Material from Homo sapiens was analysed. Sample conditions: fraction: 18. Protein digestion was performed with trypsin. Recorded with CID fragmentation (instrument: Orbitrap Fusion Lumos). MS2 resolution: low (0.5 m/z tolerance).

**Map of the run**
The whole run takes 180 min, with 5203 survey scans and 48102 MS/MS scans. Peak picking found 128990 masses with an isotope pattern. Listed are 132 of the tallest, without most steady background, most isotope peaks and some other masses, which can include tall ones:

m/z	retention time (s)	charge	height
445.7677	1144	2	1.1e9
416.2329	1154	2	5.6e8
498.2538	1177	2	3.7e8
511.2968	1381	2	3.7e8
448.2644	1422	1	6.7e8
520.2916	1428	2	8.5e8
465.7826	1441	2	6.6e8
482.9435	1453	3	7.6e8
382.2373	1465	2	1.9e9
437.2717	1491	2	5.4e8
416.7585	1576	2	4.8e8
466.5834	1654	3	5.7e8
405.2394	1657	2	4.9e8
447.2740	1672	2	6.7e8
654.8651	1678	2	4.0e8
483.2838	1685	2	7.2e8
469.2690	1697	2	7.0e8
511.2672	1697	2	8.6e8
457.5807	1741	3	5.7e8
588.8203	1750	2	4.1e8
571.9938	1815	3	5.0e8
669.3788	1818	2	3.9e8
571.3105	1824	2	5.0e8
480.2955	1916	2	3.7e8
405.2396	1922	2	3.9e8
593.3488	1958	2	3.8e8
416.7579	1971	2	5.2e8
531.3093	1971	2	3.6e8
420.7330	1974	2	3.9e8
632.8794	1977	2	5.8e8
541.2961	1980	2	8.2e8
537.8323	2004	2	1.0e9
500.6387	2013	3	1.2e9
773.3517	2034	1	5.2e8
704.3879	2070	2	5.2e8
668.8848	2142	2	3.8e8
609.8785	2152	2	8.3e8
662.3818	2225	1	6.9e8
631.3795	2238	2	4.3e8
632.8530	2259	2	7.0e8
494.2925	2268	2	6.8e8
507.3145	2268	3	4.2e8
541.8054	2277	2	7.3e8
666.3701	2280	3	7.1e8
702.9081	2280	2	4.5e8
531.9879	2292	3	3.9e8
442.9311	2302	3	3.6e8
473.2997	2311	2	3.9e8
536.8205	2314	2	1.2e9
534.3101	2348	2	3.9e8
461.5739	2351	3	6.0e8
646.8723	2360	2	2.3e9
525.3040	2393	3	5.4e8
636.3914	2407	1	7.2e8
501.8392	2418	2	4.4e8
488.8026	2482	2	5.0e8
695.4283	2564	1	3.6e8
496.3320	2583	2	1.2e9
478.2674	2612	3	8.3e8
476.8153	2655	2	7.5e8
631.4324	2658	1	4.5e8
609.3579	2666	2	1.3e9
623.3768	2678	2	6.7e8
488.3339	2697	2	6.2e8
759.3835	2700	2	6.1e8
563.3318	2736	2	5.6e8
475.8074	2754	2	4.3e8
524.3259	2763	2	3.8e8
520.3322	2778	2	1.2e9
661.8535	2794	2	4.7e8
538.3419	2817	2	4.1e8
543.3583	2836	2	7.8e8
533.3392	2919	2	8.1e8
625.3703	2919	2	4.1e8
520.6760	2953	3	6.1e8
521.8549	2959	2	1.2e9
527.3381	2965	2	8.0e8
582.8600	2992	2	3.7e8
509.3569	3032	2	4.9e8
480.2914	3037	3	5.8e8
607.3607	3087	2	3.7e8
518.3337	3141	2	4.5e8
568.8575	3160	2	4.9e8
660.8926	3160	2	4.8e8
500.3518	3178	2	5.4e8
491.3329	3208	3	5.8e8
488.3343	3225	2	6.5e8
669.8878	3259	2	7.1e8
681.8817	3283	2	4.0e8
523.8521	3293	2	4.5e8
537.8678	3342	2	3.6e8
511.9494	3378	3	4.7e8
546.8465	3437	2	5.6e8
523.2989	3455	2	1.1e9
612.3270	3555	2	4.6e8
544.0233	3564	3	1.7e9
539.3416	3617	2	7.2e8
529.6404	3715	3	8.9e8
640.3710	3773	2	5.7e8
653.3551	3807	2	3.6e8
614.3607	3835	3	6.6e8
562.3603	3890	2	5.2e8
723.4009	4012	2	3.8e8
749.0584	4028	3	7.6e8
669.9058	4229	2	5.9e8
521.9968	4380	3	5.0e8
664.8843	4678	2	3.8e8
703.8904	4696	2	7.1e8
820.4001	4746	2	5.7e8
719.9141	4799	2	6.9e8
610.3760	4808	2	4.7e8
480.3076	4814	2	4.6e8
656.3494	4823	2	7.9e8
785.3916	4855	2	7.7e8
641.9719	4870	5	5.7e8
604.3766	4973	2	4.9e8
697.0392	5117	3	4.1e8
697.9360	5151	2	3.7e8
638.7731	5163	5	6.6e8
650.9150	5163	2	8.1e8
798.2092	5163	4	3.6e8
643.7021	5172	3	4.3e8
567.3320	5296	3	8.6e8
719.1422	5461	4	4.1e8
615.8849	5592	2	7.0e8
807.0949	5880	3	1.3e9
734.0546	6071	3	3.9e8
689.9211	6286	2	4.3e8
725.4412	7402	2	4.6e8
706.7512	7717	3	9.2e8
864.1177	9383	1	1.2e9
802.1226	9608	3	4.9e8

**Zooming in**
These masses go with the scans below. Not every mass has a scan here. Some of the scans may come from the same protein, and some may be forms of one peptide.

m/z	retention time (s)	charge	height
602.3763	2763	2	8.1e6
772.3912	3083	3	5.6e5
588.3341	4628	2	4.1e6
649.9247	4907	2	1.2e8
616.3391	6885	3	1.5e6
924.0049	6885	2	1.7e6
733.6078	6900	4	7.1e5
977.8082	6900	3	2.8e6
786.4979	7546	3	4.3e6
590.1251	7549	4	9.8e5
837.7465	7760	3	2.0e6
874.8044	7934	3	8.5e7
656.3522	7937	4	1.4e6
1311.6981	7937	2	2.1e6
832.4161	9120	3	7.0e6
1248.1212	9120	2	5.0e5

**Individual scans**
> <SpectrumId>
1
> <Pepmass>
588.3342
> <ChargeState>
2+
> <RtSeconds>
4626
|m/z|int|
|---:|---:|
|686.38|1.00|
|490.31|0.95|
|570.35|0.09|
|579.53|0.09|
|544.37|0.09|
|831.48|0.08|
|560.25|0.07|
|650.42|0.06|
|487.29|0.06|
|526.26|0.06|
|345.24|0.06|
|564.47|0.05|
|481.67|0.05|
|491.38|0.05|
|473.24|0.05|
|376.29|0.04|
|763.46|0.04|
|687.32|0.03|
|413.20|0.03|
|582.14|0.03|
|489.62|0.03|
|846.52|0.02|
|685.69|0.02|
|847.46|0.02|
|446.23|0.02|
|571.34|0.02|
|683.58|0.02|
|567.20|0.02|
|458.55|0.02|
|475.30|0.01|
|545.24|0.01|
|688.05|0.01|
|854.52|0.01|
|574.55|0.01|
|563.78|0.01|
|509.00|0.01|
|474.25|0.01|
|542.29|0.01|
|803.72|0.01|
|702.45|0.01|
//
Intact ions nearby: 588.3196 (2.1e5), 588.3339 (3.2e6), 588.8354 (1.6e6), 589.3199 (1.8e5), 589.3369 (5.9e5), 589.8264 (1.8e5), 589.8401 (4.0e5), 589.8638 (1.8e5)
Peaks accounted for:
mz,ion
490.31,y4
831.48,y7 +IID
345.24,b1 +[TMT6plex]-D
686.38,b4 +IID
376.29,y3-NH3
473.24,y4-NH3
579.53,precursor-H2O++
474.25,y4-NH3 M+1
491.38,y4 M+1
687.32,b4 M+1
Interpretation: [TMT6plex]-DIIDPAFR
Estimated confidence: strong

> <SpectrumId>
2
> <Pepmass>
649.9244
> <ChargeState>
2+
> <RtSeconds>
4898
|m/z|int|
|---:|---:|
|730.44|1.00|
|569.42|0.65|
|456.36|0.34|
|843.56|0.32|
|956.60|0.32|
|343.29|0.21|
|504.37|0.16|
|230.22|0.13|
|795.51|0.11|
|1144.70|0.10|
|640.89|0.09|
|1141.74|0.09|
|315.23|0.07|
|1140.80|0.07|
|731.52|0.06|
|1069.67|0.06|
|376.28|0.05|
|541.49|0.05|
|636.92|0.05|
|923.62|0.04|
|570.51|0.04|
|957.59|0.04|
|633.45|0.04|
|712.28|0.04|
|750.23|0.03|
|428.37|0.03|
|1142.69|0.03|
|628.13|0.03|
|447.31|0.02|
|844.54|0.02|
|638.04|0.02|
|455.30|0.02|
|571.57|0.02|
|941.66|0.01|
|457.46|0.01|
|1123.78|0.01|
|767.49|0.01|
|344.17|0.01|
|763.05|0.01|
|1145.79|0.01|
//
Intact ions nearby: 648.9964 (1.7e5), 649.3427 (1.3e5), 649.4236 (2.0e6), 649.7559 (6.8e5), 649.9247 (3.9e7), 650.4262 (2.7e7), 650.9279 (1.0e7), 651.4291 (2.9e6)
Peaks accounted for:
mz,ion
376.28,y1 +K[TMT6plex]
447.31,y2 +A
504.37,y3 +G
633.45,y4 +E
730.44,y5 +P
843.56,y6 +L
956.60,y7 +I
343.29,b1 +[TMT6plex]-I
456.36,b2 +I
569.42,b3 +L
795.51,b5 +PE
923.62,b7 +GA
315.23,a1
428.37,a2
541.49,a3
640.89,precursor-H2O++
457.46,b2 M+1
570.51,b3 M+1
731.52,y5 M+1
844.54,y6 M+1
957.59,y7 M+1
Interpretation: [TMT6plex]-IILPEGAK[TMT6plex]
Estimated confidence: very strong

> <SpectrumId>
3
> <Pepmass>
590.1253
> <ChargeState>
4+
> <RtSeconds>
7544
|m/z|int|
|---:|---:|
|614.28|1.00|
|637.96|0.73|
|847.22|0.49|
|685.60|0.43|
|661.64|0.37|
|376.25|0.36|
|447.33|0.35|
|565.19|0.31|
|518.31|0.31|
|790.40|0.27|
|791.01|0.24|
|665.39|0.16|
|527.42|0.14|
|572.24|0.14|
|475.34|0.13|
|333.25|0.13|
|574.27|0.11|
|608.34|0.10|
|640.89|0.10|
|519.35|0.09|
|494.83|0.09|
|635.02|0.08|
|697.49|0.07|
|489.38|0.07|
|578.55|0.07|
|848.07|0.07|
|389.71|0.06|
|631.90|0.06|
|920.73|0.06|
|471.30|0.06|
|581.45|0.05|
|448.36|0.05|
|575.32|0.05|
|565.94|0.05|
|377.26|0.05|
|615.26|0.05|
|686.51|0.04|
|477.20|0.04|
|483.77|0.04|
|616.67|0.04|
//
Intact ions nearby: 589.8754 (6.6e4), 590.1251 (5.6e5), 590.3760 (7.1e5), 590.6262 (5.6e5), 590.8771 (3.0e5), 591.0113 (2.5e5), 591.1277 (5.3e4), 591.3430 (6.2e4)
Peaks accounted for:
mz,ion
376.25,y1 +K[TMT6plex]
447.33,y2 +A
518.31,y3 +A
665.39,y4 +M[Oxidation]
333.25,y4++
389.71,y5++ +I
494.83,y7++ +PL
578.55,b7++
635.02,b8++ +L
685.60,b9++ +T
790.40,b11++ +PL
847.22,b12++ +I
920.73,b13++ +M[Oxidation]
377.26,y1 M+1
448.36,y2 M+1
519.35,y3 M+1
Interpretation: [TMT6plex]-LAK[TMT6plex]PLSSLTPLIM[Oxidation]AAK[TMT6plex]
Estimated confidence: very strong

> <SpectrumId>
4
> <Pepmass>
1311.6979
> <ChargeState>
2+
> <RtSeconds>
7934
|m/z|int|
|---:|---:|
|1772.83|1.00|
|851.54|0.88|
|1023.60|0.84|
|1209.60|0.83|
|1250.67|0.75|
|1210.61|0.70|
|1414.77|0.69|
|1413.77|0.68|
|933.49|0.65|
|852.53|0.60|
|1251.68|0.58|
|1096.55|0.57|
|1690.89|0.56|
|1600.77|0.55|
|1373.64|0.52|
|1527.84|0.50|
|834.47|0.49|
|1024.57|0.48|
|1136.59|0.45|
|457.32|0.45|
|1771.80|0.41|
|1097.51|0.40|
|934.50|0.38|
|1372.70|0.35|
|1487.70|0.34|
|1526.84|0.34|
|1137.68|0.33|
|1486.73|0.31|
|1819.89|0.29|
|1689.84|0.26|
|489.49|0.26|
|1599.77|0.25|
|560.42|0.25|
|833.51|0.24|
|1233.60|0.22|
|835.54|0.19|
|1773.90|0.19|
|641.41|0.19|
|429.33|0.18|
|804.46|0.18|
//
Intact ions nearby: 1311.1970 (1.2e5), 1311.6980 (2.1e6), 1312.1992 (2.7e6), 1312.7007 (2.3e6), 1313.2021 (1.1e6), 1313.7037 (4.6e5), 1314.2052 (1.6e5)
Peaks accounted for:
mz,ion
489.49,y2 +LK[TMT6plex]
560.42,y3 +A
851.54,y5 +QY
1023.60,y7 +GD
1136.59,y8 +L
1250.67,y9 +N
1413.77,y10 +Y
1526.84,y11 +L
1689.84,y12 +Y
457.32,b2 +[TMT6plex]-NL
641.41,b4 +PS
804.46,b5 +Y
933.49,b6 +E
1096.55,b7 +Y
1209.60,b8 +L
1372.70,b9 +Y
1486.73,b10 +N
1599.77,b11 +L
1771.80,b13 +GD
833.51,y5-H2O
834.47,y5-NH3
1233.60,y9-NH3
429.33,a2
835.54,y5-NH3 M+1
852.53,y5 M+1
934.50,b6 M+1
1024.57,y7 M+1
1097.51,b7 M+1
1137.68,y8 M+1
1210.61,b8 M+1
1251.68,y9 M+1
1414.77,y10 M+1
1487.70,b10 M+1
Interpretation: [TMT6plex]-NLPSYEYLYNLGDQYALK[TMT6plex]
Estimated confidence: very strong

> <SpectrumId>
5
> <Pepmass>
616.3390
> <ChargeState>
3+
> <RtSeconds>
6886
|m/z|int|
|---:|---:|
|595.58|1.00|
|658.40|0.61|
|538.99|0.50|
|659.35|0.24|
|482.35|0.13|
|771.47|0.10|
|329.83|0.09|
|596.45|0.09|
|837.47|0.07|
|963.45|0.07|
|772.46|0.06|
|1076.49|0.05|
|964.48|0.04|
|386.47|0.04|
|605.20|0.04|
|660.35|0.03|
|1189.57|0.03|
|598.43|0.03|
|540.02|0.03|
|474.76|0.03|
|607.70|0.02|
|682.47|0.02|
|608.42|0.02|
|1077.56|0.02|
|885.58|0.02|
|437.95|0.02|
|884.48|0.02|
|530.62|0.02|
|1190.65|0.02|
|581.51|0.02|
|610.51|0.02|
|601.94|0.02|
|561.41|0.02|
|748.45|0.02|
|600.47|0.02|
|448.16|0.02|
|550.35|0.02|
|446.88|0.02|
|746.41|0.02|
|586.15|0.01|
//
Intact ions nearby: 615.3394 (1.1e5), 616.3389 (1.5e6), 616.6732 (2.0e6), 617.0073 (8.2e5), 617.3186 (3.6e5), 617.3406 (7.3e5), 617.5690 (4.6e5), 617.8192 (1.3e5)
Peaks accounted for:
mz,ion
658.40,y5
329.83,y5++
771.47,y6 +I
884.48,y7 +L
748.45,b4
963.45,b7 +SGA
482.35,b7++
1076.49,b8 +L
538.99,b8++
1189.57,b9 +I
595.58,b9++
659.35,y5 M+1
772.46,y6 M+1
964.48,b7 M+1
1077.56,b8 M+1
1190.65,b9 M+1
Interpretation: [TMT6plex]-FNQESGALIPLC[Carbamidomethyl]LR
Estimated confidence: strong

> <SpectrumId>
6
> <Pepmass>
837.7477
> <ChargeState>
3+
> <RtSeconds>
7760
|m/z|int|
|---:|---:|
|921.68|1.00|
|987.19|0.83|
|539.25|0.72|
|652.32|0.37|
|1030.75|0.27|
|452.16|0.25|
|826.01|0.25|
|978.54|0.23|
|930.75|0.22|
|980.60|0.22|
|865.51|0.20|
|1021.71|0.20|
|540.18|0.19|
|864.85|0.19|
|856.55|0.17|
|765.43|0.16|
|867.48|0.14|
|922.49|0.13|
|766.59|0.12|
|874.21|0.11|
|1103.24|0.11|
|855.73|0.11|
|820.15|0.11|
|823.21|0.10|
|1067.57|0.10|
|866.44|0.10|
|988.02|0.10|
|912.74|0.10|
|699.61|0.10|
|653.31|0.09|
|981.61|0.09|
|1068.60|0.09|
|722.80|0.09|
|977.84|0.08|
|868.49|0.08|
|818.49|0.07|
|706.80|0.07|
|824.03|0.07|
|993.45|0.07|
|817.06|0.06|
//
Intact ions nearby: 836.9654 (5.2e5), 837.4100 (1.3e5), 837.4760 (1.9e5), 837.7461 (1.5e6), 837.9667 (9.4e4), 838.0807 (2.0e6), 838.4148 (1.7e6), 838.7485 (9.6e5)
Peaks accounted for:
mz,ion
452.16,y3 +YNR
539.25,y4 +S
652.32,y5 +L
765.43,y6 +L
866.44,y7 +T
722.80,y12++
867.48,b5
980.60,b6 +L
1067.57,b7 +S
699.61,b10++ +SQD
874.21,b13++ +M[Oxidation]TT
930.75,b14++ +L
987.19,b15++ +L
1030.75,b16++ +S
921.68,b14-H2O++
1021.71,b16-H2O++
1103.24,b17-H2O++
823.21,y14++ or b12++
540.18,y4 M+1
653.31,y5 M+1
868.49,b5 M+1
981.61,b6 M+1
1068.60,b7 M+1
Interpretation: [TMT6plex]-VFDFELSSQDM[Oxidation]TTLLSYNR
Estimated confidence: strong

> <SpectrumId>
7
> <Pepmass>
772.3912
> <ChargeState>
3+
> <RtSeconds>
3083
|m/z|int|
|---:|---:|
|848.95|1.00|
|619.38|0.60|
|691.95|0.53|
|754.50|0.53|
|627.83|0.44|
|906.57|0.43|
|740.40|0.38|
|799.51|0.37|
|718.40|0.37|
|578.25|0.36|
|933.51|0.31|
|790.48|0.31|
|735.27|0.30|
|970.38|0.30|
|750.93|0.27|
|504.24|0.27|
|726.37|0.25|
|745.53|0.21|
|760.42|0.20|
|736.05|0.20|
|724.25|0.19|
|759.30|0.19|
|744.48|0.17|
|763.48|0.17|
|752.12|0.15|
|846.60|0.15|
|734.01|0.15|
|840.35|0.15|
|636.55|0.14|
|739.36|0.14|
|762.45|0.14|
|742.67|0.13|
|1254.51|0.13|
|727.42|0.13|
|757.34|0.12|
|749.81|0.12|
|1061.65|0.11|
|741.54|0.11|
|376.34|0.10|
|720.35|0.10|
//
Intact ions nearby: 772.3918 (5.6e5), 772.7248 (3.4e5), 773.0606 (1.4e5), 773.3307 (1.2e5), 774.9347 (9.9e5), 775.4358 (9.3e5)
Peaks accounted for:
mz,ion
376.34,y1 +K[TMT6plex]
504.24,y2 +Q
619.38,y3 +D
718.40,y4 +V
846.60,y5 +Q
933.51,y6 +S
1061.65,y7 +Q
578.25,b7++
1254.51,b8 +V
627.83,b8++
691.95,b9++ +Q
735.27,b10++ +S
799.51,b11++ +Q
848.95,b12++ +V
906.57,b13++ +D
970.38,b14++ +Q
636.55,y9-H2O++
726.37,b10-H2O++
790.48,b11-H2O++
Interpretation: [TMT6plex]-HGQQWC[Carbamidomethyl]EVQSQVDQK[TMT6plex]
Estimated confidence: very strong

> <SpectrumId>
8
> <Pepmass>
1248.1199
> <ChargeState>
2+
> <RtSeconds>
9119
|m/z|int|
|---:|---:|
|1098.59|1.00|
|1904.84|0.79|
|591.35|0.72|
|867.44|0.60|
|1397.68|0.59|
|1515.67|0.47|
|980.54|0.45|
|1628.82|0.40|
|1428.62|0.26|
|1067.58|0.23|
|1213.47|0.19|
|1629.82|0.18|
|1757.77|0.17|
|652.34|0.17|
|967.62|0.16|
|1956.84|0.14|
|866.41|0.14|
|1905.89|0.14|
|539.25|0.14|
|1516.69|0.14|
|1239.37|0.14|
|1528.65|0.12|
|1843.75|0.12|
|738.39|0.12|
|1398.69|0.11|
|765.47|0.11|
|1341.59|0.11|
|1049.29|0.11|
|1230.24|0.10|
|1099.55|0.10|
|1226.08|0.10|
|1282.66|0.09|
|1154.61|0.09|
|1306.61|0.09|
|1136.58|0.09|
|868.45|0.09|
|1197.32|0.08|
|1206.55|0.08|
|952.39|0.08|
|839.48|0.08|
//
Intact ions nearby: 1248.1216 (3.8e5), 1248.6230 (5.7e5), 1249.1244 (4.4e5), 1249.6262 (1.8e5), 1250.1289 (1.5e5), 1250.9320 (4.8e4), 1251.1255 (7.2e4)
Compared with scan 6, this peptide measures about 16.00 Da lighter. Shared peaks include scan 6's b5, b6, b7, y4, y5, y6 and y7.
Peaks accounted for:
mz,ion
539.25,y4
652.34,y5 +L
765.47,y6 +L
866.41,y7 +T
967.62,y8 +T
1098.59,y9 +M
1213.47,y10 +D
1341.59,y11 +Q
1428.62,y12 +S
1515.67,y13 +S
1628.82,y14 +L
1757.77,y15 +E
1904.84,y16 +F
591.35,b3 +[TMT6plex]-VFD
738.39,b4 +F
867.44,b5 +E
980.54,b6 +L
1067.58,b7 +S
1154.61,b8 +S
1282.66,b9 +Q
1397.68,b10 +D
1528.65,b11 +M
1843.75,b14 +TTL
1956.84,b15 +L
1136.58,b8-H2O
839.48,a5
1239.37,precursor-H2O++
868.45,b5 M+1
1099.55,y9 M+1
1398.69,b10 M+1
1516.69,y13 M+1
1905.89,y16 M+1
Interpretation: [TMT6plex]-VFDFELSSQDMTTLLSYNR
Estimated confidence: very strong

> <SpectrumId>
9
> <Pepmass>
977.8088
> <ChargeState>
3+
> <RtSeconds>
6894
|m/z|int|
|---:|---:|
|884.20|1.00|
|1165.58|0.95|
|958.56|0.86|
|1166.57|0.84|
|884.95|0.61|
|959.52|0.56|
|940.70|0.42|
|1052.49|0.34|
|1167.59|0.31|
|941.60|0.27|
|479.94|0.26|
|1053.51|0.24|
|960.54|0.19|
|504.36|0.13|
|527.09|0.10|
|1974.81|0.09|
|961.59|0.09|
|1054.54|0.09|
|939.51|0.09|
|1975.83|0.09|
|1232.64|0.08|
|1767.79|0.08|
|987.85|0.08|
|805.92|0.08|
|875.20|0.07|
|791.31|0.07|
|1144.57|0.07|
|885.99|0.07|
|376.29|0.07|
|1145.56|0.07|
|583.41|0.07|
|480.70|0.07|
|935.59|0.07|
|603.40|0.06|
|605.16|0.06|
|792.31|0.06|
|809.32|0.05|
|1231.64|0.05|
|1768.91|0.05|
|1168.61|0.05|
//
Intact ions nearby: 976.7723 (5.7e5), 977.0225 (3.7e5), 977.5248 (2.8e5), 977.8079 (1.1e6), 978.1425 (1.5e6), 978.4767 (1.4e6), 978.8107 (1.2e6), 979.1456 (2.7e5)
Peaks accounted for:
mz,ion
376.29,y1 +K[TMT6plex]
504.36,y2 +Q
603.40,y3 +V
958.56,y6 +PEE
479.94,y6++
1144.57,y7 +W
1231.64,y8 +S
884.20,y12++
940.70,y13++ +L
939.51,b6
1052.49,b7 +I
527.09,b7++
1165.58,b8 +L
583.41,b8++
959.52,y6 M+1
1053.51,b7 M+1
1166.57,b8 M+1
Interpretation: [TMT6plex]-STDYDQILPDC[Carbamidomethyl]YSWPEEVQK[TMT6plex]
Estimated confidence: strong

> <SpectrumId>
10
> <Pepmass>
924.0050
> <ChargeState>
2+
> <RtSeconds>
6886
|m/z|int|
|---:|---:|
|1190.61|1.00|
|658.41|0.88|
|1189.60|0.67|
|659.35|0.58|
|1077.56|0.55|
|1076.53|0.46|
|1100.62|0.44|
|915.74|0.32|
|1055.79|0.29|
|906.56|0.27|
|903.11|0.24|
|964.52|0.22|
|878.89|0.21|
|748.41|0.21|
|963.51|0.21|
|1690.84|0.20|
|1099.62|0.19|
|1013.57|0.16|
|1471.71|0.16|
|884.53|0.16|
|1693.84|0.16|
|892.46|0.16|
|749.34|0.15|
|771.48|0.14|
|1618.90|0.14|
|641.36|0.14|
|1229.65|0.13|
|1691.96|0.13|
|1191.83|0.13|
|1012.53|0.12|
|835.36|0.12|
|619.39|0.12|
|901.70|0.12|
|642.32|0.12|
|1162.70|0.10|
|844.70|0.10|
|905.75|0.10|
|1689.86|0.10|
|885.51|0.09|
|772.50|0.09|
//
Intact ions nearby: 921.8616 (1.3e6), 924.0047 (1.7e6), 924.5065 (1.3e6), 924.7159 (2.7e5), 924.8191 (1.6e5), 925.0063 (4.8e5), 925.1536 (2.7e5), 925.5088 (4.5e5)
The same neutral mass as scan 5, at another charge and at about the same time. Recurring here: that scan's b4, b7, b8, b9, y5, y6 and y7.
Peaks accounted for:
mz,ion
658.41,y5
771.48,y6 +I
884.53,y7 +L
1012.53,y9 +GA
1099.62,y10 +S
619.39,b3 +[TMT6plex]-FNQ
748.41,b4 +E
835.36,b5 +S
892.46,b6 +G
963.51,b7 +A
1076.53,b8 +L
1189.60,b9 +I
641.36,y5-NH3
885.51,y7 M+1
Interpretation: [TMT6plex]-FNQESGALIPLC[Carbamidomethyl]LR
Estimated confidence: very strong

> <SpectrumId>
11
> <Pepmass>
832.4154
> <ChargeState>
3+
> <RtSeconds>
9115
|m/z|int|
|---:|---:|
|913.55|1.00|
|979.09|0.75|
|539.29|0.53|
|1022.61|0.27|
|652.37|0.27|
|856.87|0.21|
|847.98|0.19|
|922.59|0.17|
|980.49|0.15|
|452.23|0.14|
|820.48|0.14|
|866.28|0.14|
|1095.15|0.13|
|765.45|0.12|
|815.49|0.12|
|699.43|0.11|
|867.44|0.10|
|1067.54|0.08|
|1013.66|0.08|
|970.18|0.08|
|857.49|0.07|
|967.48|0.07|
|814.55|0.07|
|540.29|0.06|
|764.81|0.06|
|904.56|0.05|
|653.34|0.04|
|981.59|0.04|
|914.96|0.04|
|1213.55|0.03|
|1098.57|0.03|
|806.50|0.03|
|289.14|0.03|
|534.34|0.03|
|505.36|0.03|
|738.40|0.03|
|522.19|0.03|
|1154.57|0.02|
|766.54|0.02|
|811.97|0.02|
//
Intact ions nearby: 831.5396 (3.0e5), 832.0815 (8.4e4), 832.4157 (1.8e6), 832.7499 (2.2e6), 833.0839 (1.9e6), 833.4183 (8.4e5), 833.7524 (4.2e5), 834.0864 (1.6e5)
Same neutral mass as scan 8, at another charge and at about the same time. The peaks in common include that scan's b7, b8, y4, y5, y6, y8, y9 and y10.
Peaks accounted for:
mz,ion
289.14,y2 +NR
452.23,y3 +Y
539.29,y4 +S
652.37,y5 +L
765.45,y6 +L
967.48,y8 +TT
1098.57,y9 +M
1213.55,y10 +D
738.40,b4
980.49,b6 +EL
1067.54,b7 +S
1154.57,b8 +S
699.43,b10++ +QD
764.81,b11++ +M
922.59,b14++ +TTL
979.09,b15++ +L
1022.61,b16++ +S
522.19,y4-NH3
856.87,b13-H2O++
913.55,b14-H2O++
970.18,b15-H2O++
1013.66,b16-H2O++
1095.15,b17-H2O++
866.28,b13++ or y7
540.29,y4 M+1
653.34,y5 M+1
766.54,y6 M+1
981.59,b6 M+1
Interpretation: [TMT6plex]-VFDFELSSQDMTTLLSYNR
Estimated confidence: very strong

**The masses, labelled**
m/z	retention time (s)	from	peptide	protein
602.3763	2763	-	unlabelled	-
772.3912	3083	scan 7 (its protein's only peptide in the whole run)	[TMT6plex]-HGQQWC[Carbamidomethyl]EVQSQVDQK[TMT6plex]	ULBP3 (rests on one peptide)
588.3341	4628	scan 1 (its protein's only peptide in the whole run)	[TMT6plex]-DIIDPAFR	CTBS (rests on one peptide)
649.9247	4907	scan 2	[TMT6plex]-IILPEGAK[TMT6plex]	RPN1
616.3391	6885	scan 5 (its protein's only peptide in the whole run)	[TMT6plex]-FNQESGALIPLC[Carbamidomethyl]LR	SUFU (rests on one peptide)
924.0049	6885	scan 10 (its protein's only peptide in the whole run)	[TMT6plex]-FNQESGALIPLC[Carbamidomethyl]LR	SUFU (rests on one peptide)
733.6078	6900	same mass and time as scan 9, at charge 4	[TMT6plex]-STDYDQILPDC[Carbamidomethyl]YSWPEEVQK[TMT6plex]	ME1
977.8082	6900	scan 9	[TMT6plex]-STDYDQILPDC[Carbamidomethyl]YSWPEEVQK[TMT6plex]	ME1
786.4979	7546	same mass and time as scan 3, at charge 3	[TMT6plex]-LAK[TMT6plex]PLSSLTPLIM[Oxidation]AAK[TMT6plex]	PAK2
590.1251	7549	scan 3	[TMT6plex]-LAK[TMT6plex]PLSSLTPLIM[Oxidation]AAK[TMT6plex]	PAK2
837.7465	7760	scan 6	[TMT6plex]-VFDFELSSQDM[Oxidation]TTLLSYNR	AKR1B1
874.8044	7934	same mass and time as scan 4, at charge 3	[TMT6plex]-NLPSYEYLYNLGDQYALK[TMT6plex]	RPN1
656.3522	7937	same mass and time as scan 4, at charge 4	[TMT6plex]-NLPSYEYLYNLGDQYALK[TMT6plex]	RPN1
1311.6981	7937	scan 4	[TMT6plex]-NLPSYEYLYNLGDQYALK[TMT6plex]	RPN1
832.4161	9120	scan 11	[TMT6plex]-VFDFELSSQDMTTLLSYNR	AKR1B1
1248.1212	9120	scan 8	[TMT6plex]-VFDFELSSQDMTTLLSYNR	AKR1B1

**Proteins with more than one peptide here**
- Scans 2 and 4: 2 peptides of Dolichyl-diphosphooligosaccharide--protein glycosyltransferase subunit 1 (RPN1, P04843). These scans cover residues 335-352 and 372-379 of its 607 residues.